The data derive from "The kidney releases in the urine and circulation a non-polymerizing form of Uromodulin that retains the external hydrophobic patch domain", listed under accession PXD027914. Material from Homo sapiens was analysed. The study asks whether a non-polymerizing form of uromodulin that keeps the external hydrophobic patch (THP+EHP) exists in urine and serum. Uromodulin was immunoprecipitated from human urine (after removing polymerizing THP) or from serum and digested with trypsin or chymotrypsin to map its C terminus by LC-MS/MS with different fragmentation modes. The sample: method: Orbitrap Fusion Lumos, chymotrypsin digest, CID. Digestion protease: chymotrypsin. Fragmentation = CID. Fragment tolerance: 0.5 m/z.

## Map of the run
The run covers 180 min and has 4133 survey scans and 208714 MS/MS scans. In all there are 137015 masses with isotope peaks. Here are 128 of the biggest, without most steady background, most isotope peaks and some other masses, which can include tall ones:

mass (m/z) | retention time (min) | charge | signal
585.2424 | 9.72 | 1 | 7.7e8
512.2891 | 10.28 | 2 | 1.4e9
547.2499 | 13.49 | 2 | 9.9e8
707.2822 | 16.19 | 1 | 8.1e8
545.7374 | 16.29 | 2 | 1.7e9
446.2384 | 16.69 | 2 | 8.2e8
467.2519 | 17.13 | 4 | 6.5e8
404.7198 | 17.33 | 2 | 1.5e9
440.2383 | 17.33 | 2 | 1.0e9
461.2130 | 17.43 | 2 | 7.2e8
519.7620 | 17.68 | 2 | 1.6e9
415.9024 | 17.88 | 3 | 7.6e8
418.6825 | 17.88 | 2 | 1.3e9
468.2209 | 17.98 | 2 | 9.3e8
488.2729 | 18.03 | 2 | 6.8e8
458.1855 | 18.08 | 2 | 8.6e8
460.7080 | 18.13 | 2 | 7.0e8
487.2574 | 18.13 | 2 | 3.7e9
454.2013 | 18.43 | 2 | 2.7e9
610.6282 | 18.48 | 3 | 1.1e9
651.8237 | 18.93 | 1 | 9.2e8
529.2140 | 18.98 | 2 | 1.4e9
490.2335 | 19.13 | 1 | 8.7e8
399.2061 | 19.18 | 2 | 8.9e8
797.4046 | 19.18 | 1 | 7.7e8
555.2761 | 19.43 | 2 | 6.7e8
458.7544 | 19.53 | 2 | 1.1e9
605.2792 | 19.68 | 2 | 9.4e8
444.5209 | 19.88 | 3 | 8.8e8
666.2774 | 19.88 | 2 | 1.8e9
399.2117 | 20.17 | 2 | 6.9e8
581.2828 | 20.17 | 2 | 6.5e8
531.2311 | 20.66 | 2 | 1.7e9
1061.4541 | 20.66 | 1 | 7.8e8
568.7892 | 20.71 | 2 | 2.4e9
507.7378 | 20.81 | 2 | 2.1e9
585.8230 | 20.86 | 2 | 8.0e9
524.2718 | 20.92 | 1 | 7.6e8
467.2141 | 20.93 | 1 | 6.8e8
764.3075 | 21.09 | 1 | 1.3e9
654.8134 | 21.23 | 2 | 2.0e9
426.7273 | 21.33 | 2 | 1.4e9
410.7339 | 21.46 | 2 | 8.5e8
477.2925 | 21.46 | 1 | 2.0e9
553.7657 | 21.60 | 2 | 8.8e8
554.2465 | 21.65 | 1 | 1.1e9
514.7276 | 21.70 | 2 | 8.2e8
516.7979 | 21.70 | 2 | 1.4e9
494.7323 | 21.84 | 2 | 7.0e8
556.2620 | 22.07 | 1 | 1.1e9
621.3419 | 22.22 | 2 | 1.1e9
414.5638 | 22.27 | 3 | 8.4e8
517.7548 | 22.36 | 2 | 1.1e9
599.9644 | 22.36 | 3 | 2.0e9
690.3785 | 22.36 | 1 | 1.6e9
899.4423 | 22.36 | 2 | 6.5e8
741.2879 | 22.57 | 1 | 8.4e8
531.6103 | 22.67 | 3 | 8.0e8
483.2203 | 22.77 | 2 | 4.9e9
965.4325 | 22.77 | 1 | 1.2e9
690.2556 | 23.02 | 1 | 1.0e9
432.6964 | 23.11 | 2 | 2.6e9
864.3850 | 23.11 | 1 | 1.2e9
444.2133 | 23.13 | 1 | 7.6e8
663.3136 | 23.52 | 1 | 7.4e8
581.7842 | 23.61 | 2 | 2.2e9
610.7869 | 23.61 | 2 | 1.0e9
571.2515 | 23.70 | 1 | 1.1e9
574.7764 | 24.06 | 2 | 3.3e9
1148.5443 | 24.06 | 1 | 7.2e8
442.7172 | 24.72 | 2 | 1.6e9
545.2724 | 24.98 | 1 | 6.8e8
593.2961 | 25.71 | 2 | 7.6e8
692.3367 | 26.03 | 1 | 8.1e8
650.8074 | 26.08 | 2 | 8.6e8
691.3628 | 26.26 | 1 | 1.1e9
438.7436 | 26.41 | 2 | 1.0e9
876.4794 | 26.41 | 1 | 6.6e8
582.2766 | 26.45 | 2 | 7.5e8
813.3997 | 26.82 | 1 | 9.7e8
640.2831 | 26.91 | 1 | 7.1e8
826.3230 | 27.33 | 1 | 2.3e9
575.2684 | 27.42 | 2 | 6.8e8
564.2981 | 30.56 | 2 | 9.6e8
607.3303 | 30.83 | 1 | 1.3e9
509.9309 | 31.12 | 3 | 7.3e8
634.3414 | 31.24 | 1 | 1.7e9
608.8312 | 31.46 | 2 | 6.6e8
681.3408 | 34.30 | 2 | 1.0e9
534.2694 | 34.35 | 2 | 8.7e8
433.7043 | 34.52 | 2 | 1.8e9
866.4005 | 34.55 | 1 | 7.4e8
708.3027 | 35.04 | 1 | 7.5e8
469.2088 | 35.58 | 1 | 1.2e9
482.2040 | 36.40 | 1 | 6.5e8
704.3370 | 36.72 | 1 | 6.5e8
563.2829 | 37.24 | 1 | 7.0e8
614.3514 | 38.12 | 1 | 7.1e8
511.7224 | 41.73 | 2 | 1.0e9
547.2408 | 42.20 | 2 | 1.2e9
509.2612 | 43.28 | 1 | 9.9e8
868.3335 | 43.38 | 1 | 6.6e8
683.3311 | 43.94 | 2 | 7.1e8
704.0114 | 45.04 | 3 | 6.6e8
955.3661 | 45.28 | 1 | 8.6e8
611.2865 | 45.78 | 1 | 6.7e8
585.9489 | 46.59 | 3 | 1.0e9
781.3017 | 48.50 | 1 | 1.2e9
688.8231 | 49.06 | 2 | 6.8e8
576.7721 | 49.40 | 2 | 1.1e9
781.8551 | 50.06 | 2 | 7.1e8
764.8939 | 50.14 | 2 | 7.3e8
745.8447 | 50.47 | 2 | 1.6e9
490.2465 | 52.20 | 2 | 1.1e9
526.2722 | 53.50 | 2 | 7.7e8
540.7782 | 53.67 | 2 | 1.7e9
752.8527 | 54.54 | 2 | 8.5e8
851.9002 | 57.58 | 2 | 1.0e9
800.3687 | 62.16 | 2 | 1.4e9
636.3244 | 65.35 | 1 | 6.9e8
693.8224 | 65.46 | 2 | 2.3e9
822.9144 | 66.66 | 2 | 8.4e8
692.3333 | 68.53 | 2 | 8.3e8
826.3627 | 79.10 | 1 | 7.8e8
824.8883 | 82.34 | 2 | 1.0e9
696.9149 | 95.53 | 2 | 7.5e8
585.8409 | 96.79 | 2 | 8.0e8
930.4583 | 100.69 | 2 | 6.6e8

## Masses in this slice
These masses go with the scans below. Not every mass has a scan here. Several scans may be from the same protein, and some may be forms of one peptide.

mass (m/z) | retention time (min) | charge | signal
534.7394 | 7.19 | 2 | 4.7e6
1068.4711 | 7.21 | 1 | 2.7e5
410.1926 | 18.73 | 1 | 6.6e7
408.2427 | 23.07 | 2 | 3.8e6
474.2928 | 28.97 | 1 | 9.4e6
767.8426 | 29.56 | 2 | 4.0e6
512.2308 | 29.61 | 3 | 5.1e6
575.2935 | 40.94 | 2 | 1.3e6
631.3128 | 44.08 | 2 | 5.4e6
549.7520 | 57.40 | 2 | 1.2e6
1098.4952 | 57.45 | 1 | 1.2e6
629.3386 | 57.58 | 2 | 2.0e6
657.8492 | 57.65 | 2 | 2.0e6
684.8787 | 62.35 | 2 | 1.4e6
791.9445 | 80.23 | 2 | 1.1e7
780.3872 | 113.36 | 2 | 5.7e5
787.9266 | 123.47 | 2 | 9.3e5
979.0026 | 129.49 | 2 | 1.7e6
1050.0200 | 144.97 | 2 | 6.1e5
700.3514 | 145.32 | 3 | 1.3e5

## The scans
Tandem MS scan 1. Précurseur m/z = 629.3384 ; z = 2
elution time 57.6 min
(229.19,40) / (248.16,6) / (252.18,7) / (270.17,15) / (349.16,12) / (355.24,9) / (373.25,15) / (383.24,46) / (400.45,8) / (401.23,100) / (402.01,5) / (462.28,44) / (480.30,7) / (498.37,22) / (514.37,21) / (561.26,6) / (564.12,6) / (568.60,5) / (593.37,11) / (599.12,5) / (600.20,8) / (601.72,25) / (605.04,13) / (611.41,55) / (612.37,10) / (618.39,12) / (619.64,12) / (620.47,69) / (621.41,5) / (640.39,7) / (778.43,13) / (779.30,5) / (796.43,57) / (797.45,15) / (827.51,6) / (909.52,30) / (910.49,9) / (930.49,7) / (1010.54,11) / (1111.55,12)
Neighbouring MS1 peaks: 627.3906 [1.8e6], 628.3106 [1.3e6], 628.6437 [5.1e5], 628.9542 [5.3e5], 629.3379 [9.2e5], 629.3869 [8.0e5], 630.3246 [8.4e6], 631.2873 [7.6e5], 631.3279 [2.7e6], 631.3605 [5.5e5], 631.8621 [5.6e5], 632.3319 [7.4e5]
Assigned peaks: y2 (248.16); y3 (349.16); y4 (462.28); y5 (561.26); y6 (618.39); y9 (930.49); b6 (640.39); b8 (796.43); b9 (909.52); b10 (1010.54); b11 (1111.55); b8-18 (778.43); precursor-18^2+ (620.47); b8-18 isotope (779.30); b8 isotope (797.45); b9 isotope (910.49)
Possible sequences:
1. VIDPNTGVITTQ, probability 99%
From: Protocadherin Fat 4 (FAT4, Q6V0I7)

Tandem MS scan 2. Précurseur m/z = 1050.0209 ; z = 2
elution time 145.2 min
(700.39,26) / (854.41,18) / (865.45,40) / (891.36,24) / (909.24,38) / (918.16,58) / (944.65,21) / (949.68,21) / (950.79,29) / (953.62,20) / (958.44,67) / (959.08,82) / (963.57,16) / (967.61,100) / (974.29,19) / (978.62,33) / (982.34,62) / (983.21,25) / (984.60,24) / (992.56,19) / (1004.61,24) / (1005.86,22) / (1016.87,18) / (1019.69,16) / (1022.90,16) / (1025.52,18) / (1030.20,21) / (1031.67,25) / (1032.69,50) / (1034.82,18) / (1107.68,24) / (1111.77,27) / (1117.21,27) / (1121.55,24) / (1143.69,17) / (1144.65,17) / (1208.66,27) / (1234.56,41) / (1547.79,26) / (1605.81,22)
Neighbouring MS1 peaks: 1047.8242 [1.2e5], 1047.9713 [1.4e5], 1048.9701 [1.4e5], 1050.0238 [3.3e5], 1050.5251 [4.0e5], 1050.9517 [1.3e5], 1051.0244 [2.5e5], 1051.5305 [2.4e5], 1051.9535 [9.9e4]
Assigned peaks: y8 (865.45); y9 (978.62); y10 (1107.68); y11 (1208.66); y14 (1547.79); b7 (891.36); b8 (992.56); b9 (1121.55); b10 (1234.56); b14 (1605.81); b16^2+ (918.16); b17^2+ (967.61); y15^2+ or b15^2+ (854.41)
Possible sequences:
1. YLDC[+57.0215]PELTEIGSKVTQVF, probability 99%
From: Protocadherin Fat 4 (FAT4, Q6V0I7)

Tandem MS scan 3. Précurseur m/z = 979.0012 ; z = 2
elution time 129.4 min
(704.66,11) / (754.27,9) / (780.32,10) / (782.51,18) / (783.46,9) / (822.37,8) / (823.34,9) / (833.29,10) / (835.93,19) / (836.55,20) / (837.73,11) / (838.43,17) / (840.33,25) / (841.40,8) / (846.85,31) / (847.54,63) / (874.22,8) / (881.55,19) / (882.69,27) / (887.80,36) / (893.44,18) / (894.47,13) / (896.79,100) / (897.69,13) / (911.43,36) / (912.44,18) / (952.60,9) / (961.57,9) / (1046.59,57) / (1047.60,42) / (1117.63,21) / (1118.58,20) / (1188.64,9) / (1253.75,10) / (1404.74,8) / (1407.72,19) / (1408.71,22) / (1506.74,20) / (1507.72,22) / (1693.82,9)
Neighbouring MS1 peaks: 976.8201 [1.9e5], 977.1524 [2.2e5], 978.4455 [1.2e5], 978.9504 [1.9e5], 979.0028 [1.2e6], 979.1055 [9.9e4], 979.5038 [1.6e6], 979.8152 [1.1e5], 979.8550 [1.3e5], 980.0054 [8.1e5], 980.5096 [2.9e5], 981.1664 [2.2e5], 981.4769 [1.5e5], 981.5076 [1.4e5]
Assigned peaks: y10 (1046.59); y11 (1117.63); y12 (1188.64); y14 (1404.74); b7 (840.33); b8 (911.43); b13 (1407.72); b14 (1506.74); b15^2+ (782.51); b16^2+ (846.85); b7-18 (822.37); b8-18 (893.44); b7 isotope (841.40); b8-18 isotope (894.47); b8 isotope (912.44); y10 isotope (1047.60); b14 isotope (1507.72)
Possible sequences:
1. YFEISEAAPKGTIVGEVF, probability 99%
From: Protocadherin Fat 4 (FAT4, Q6V0I7)

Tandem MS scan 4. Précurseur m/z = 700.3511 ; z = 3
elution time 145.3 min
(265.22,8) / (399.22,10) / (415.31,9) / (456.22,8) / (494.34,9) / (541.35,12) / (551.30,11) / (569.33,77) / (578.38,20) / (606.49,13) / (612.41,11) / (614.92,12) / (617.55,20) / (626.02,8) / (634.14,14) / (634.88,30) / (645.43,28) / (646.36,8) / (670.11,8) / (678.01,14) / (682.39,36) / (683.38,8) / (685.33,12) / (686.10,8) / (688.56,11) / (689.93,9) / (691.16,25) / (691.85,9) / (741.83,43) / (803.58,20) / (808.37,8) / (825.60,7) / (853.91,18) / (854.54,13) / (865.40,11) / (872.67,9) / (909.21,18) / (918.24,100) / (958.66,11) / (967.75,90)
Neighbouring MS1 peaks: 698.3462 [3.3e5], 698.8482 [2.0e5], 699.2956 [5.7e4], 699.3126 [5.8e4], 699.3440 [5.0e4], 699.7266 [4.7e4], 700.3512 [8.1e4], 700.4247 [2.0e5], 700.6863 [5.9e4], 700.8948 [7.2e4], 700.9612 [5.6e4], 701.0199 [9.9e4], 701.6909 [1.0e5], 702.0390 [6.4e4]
Same neutral mass as scan 2, in a different charge state and at about the same time. Shared peaks include that scan's b16^2+, b17^2+ and y8.
Assigned peaks: y2 (265.22); y4 (494.34); y7 (808.37); y8 (865.40); b12^2+ (689.93); b14^2+ (803.58); b15^2+ (853.91); b16^2+ (918.24); b17^2+ (967.75); b17-18^2+ (958.66)
Possible sequences:
1. YLDC[+57.0215]PELTEIGSKVTQVF, probability 90%
From: Protocadherin Fat 4 (FAT4, Q6V0I7)

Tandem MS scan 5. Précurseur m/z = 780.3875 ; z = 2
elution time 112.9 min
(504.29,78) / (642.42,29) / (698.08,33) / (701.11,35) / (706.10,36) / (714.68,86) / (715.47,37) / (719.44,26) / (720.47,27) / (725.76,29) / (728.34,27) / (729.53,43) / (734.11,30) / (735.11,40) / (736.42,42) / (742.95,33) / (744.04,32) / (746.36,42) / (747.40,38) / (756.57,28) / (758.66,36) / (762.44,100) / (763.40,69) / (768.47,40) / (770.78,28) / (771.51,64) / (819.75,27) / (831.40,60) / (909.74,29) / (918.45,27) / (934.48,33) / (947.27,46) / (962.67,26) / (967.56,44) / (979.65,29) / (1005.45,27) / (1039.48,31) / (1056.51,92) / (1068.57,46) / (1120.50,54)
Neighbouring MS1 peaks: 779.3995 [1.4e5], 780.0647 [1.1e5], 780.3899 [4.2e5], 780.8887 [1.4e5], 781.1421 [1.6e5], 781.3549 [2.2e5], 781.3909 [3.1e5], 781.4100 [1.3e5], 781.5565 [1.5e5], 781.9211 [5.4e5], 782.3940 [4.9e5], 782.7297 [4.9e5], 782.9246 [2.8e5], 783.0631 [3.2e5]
Assigned peaks: y4 (504.29); y8 (918.45); y9 (1005.45); y10 (1120.50); b6 (642.42); b7 (756.57); b10 (1056.51); a7 (728.34); precursor-18^2+ (771.51)
Possible sequences:
1. INIVDSNDNAPQFL, probability 90%
From: Protocadherin Fat 4 (FAT4, Q6V0I7)

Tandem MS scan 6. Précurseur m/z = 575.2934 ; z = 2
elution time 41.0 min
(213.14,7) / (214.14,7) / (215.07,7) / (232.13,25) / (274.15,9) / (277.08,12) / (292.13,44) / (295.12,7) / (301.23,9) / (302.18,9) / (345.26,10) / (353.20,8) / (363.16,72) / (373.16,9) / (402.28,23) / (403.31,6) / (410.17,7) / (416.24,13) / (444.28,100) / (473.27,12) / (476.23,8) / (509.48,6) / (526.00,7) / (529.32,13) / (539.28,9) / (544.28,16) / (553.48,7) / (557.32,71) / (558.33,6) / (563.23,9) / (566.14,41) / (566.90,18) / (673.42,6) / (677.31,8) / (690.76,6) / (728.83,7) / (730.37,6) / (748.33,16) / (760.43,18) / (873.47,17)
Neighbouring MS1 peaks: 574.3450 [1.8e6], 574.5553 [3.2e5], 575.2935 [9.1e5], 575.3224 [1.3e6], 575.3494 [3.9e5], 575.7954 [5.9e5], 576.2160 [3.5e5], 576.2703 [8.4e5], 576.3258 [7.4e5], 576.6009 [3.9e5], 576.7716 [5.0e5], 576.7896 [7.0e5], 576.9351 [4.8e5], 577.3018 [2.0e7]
Assigned peaks: y4 (402.28); y5 (473.27); y6 (544.28); y7 (673.42); y8 (760.43); y9 (873.47); b2 (277.08); b6 (677.31); b7 (748.33); b3-17 (373.16); b7-18 (730.37); precursor-18^2+ (566.14); y4 isotope (403.31)
Possible sequences:
1. FEISEAAPKGT, probability 99%
From: Protocadherin Fat 4 (FAT4, Q6V0I7)

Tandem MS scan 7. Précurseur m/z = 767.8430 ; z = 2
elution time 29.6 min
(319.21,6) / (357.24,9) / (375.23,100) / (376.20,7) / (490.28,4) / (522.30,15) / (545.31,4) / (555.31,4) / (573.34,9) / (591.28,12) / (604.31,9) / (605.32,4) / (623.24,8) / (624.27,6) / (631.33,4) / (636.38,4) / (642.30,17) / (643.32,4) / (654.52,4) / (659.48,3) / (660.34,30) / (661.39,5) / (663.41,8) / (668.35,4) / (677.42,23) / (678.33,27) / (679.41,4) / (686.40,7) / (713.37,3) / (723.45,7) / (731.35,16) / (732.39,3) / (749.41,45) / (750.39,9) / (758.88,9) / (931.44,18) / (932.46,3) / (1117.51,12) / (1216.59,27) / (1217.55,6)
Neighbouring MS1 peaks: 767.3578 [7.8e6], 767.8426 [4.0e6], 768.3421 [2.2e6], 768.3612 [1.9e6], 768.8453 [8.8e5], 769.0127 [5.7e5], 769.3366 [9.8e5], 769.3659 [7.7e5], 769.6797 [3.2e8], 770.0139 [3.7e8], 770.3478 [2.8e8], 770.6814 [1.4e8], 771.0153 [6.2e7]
Assigned peaks: y2 (319.21); y5 (604.31); y11^2+ (631.33); b5 (545.31); b9 (931.44); b11 (1117.51); b12 (1216.59); b13^2+ (677.42); y13-18^2+ (723.45); precursor-18^2+ (758.88); y5 isotope (605.32); b9 isotope (932.46); b12 isotope (1217.55)
Possible sequences:
1. ASDRDLGTDGEVHY, probability 99%
From: Protocadherin Fat 4 (FAT4, Q6V0I7)

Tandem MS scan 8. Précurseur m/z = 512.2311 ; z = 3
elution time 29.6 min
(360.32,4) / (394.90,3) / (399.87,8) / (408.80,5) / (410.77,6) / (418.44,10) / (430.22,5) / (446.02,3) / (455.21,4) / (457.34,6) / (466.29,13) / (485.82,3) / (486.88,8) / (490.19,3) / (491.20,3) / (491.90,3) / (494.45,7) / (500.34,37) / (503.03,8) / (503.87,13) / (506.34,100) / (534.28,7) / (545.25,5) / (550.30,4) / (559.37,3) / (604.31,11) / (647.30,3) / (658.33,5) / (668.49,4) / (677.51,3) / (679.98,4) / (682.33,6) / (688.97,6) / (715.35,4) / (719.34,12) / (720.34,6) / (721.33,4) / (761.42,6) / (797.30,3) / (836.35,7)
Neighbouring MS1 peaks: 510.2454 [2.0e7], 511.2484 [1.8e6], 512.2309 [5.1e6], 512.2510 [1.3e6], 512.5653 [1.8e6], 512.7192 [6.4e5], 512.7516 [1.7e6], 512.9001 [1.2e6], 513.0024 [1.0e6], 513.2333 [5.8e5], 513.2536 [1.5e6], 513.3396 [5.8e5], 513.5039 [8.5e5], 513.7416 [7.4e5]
Assigned peaks: y5 (604.31); y6 (719.34); y7^2+ (410.77); y12^2+ (688.97); b4 (430.22); b5 (545.25); b6 (658.33); b7 (715.35); b8^2+ (408.80); b9^2+ (466.29); b11^2+ (559.37); precursor-18^3+ (506.34); y6 isotope (720.34)
Possible sequences:
1. ASDRDLGTDGEVHY, probability 99%
From: Protocadherin Fat 4 (FAT4, Q6V0I7)

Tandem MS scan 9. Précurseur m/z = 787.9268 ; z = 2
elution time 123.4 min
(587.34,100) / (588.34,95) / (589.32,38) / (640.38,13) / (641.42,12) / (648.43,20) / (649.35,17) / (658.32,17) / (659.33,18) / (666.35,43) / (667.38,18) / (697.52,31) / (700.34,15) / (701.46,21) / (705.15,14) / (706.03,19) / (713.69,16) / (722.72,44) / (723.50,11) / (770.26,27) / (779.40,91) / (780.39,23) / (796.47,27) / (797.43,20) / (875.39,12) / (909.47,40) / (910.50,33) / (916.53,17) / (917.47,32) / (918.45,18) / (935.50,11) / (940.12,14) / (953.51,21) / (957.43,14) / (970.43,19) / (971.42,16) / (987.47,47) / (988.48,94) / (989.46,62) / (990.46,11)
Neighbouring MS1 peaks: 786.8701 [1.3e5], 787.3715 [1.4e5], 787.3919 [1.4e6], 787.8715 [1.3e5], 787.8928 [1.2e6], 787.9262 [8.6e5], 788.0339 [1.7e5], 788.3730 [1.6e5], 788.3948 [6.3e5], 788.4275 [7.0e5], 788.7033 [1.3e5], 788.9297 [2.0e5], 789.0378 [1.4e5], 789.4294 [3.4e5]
Relative to scan 1, this peptide measures about 317.18 Da heavier. Recurring here: that scan's b6, b8 and b9. Shifted by that mass: scan 1's y3 to 666.35 (y6 here), y4 to 779.40 (y7 here), y6 to 935.50 (y9 here).
Assigned peaks: y6 (666.35); y7 (779.40); y9 (935.50); b6 (640.38); b8 (796.47); b9 (909.47); y6 isotope (667.38); y7 isotope (780.39)
Possible sequences:
1. VIDPNTGVITTQGFL, probability 90%
From: Protocadherin Fat 4 (FAT4, Q6V0I7)

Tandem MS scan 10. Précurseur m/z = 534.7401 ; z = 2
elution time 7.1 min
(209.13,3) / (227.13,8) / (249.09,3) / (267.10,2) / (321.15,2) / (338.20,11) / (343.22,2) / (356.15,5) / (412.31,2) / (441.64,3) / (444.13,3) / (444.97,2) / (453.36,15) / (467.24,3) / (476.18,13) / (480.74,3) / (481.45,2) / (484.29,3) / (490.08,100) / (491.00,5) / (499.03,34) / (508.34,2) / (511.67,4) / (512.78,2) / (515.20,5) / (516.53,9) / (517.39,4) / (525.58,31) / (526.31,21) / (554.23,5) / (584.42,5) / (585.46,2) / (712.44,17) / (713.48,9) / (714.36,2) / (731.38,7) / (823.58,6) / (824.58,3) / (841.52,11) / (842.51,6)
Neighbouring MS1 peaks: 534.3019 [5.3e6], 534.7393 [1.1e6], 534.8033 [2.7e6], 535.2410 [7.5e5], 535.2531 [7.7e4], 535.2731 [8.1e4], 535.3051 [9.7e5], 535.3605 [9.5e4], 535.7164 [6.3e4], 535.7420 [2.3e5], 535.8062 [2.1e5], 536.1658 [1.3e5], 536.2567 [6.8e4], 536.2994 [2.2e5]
Assigned peaks: y2 (338.20); y3 (453.36); y4 (554.23); b4 (515.20); b6 (731.38); y2-17 (321.15); precursor-18^2+ (525.58)
Possible sequences:
1. NREDTDRY, probability 99%
From: Protocadherin Fat 4 (FAT4, Q6V0I7)

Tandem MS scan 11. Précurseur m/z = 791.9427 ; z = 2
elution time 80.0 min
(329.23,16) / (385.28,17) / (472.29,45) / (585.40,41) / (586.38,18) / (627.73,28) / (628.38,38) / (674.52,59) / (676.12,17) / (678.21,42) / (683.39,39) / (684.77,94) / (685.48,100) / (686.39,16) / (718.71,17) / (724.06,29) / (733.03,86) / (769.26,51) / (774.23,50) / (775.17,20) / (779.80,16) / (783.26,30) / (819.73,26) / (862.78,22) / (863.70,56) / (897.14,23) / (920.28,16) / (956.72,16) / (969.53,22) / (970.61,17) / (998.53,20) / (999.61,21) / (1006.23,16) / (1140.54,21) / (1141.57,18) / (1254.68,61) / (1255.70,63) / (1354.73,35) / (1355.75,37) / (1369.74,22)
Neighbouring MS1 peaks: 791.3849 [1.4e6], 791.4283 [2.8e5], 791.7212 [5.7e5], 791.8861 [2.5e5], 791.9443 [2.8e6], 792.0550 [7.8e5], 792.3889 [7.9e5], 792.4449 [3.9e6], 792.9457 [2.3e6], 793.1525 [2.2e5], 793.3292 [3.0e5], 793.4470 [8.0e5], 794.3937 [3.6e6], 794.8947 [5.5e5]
Assigned peaks: y3 (385.28); y4 (472.29); y5 (585.40); y9 (969.53); y12 (1254.68); y12^2+ (627.73); y13^2+ (684.77); b3 (329.23); b10 (998.53); b13 (1354.73); y11-17 (1140.54); y13-18^2+ (676.12); precursor-18^2+ (783.26); y5 isotope (586.38); y9 isotope (970.61); y11-17 isotope (1141.57); b13 isotope (1355.75)
Possible sequences:
1. TINPSTGDIVISRPL, probability 99%
From: Protocadherin Fat 4 (FAT4, Q6V0I7)

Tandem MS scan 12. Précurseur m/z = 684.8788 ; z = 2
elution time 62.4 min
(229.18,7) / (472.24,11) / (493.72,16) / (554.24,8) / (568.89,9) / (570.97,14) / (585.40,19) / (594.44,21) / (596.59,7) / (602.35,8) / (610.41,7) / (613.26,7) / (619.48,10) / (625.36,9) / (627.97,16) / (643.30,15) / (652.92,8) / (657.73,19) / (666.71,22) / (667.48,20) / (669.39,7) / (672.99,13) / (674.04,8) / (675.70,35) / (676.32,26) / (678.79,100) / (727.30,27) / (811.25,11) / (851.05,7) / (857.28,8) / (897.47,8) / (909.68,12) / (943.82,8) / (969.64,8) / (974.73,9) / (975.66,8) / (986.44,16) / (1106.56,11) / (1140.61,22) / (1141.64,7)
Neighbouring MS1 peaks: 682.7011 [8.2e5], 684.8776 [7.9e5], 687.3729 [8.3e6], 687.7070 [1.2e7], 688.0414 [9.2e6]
Relative to scan 11, the neutral mass is about 214.13 Da lighter. Recurring here: scan 11's y4, y5, y9 and y12^2+. Moved by the same mass: scan 11's b13 to 1140.61 (b11 here).
Assigned peaks: y2 (229.18); y4 (472.24); y5 (585.40); y9 (969.64); y12^2+ (627.97); b9 (897.47); b11 (1140.61); b6-18 (554.24); precursor-18^2+ (675.70); b11 isotope (1141.64)
Possible sequences:
1. NPSTGDIVISRPL, probability 99%
From: Protocadherin Fat 4 (FAT4, Q6V0I7)

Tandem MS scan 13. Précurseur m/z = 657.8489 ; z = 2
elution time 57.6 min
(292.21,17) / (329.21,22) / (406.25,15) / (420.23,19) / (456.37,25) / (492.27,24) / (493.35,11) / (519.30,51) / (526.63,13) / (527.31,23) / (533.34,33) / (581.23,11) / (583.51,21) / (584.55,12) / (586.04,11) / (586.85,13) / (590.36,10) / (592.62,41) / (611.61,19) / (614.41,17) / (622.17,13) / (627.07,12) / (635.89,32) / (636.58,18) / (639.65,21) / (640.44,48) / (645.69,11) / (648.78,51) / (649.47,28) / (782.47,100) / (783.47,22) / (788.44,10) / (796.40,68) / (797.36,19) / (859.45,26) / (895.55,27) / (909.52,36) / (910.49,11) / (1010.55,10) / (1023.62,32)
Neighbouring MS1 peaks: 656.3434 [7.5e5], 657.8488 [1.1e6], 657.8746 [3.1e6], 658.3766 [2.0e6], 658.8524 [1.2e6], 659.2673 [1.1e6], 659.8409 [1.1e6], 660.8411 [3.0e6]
Compared with scan 1, the neutral mass is about 57.02 Da heavier. Recurring here: that scan's b6, b8, b9 and b10. Moved by the same mass: scan 1's y3 to 406.25 (y4 here), y4 to 519.30 (y5 here).
Assigned peaks: y4 (406.25); y5 (519.30); b6 (640.44); b8 (796.40); b9 (909.52); b10 (1010.55); precursor-18^2+ (648.78); b8 isotope (797.36); b9 isotope (910.49)
Possible sequences:
1. VIDPNTGVITTQG, probability 85%
From: Protocadherin Fat 4 (FAT4, Q6V0I7)

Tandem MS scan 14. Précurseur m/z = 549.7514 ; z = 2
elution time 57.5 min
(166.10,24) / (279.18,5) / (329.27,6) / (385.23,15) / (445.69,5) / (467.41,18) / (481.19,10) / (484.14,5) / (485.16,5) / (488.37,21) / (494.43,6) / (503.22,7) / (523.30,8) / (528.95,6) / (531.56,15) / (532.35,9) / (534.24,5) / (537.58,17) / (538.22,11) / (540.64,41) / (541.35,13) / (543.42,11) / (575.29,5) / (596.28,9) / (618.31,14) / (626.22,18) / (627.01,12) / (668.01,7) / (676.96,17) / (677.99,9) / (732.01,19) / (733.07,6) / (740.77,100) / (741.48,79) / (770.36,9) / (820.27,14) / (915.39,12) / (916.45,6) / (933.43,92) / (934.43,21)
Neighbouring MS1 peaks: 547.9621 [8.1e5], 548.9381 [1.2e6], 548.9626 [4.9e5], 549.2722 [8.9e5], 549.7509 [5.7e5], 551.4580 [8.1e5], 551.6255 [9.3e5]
Assigned peaks: y1 (166.10); y2 (279.18); y4 (481.19); y5 (596.28); y7 (770.36); b3 (329.27); b5 (503.22); b6 (618.31); b8 (820.27); b9 (933.43); b9-18 (915.39); precursor-18^2+ (540.64); b9 isotope (934.43)
Possible sequences:
1. TVQSSDSDLF, probability 99%
From: Protocadherin Fat 4 (FAT4, Q6V0I7)

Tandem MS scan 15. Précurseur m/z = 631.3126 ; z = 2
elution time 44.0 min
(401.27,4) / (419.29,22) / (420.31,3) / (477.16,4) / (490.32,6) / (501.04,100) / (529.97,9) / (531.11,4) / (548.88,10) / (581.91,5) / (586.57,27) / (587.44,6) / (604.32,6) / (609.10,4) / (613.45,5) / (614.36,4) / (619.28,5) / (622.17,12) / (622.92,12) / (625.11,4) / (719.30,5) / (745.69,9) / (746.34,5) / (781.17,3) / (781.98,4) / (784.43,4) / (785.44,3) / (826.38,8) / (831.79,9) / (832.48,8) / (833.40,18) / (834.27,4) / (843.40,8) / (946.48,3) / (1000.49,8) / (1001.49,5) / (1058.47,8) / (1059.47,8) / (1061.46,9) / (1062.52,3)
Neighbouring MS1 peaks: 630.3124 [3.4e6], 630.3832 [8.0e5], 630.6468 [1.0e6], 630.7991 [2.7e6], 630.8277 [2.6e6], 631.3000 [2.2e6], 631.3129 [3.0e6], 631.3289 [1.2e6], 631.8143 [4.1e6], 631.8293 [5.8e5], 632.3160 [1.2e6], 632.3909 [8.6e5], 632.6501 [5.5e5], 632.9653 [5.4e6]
Assigned peaks: y3 (419.29); y4 (490.32); y5 (604.32); y6 (719.30); y7 (833.40); y8 (946.48); y9 (1061.46); y10^2+ (581.91); b8 (843.40); b10^2+ (548.88); b8-17 (826.38); precursor-18^2+ (622.17); y3 isotope (420.31); y7 isotope (834.27); y9 isotope (1062.52)
Possible sequences:
1. VTDINDNAPRF, probability 99%
From: Protocadherin Fat 4 (FAT4, Q6V0I7)

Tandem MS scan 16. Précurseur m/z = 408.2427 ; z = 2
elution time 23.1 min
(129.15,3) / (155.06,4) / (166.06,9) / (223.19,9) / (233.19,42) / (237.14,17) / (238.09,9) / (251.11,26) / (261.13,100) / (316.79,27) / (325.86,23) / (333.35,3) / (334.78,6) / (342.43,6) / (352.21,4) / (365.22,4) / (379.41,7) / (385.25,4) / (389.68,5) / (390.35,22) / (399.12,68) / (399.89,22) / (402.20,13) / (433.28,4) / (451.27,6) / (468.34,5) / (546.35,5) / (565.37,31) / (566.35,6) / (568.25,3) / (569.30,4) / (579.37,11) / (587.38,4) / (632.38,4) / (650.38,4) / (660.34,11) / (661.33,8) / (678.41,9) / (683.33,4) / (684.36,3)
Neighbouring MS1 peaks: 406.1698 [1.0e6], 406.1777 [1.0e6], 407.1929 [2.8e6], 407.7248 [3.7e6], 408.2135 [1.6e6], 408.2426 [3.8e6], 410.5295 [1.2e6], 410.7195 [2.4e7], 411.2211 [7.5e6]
Assigned peaks: y1 (166.06); y2 (237.14); y3 (365.22); y5 (565.37); y6 (678.41); b2 (251.11); b3 (352.21); b4 (451.27); b5 (579.37); b6 (650.38); b6^2+ (325.86); y6-18 (660.34); b4-18 (433.28); b6-18 (632.38); a2 (223.19); precursor-18^2+ (399.12); y5 isotope (566.35)
Possible sequences:
1. HLTVKAF, probability 99%
From: Protocadherin Fat 4 (FAT4, Q6V0I7)

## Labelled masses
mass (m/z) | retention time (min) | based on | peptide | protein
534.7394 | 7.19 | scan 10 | NREDTDRY | FAT4
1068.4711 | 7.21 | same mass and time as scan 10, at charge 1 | NREDTDRY | FAT4
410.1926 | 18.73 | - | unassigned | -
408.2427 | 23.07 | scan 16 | HLTVKAF | FAT4
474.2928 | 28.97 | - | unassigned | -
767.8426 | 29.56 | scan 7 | ASDRDLGTDGEVHY | FAT4
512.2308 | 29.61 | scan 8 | ASDRDLGTDGEVHY | FAT4
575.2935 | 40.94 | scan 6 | FEISEAAPKGT | FAT4
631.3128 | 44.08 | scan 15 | VTDINDNAPRF | FAT4
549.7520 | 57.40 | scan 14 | TVQSSDSDLF | FAT4
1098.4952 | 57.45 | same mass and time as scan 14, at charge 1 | TVQSSDSDLF | FAT4
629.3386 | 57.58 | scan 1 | VIDPNTGVITTQ | FAT4
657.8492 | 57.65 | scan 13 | VIDPNTGVITTQG | FAT4
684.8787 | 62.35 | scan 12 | NPSTGDIVISRPL | FAT4
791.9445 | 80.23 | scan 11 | TINPSTGDIVISRPL | FAT4
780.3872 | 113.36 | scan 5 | INIVDSNDNAPQFL | FAT4
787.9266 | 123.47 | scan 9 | VIDPNTGVITTQGFL | FAT4
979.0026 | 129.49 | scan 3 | YFEISEAAPKGTIVGEVF | FAT4
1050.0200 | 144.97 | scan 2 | YLDC[+57.0215]PELTEIGSKVTQVF | FAT4
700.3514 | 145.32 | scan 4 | YLDC[+57.0215]PELTEIGSKVTQVF | FAT4

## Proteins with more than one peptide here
- Scans 1, 2, 3, 4, 5, 6, 7, 8, 9, 10, 11, 12, 13, 14, 15 and 16: 14 peptides of Protocadherin Fat 4 (FAT4, Q6V0I7). These scans cover residues 2819-2841, 2862-2872, 2878-2895, 2971-2984, 3232-3256, 3265-3271 and 3304-3335 of its 4981 residues.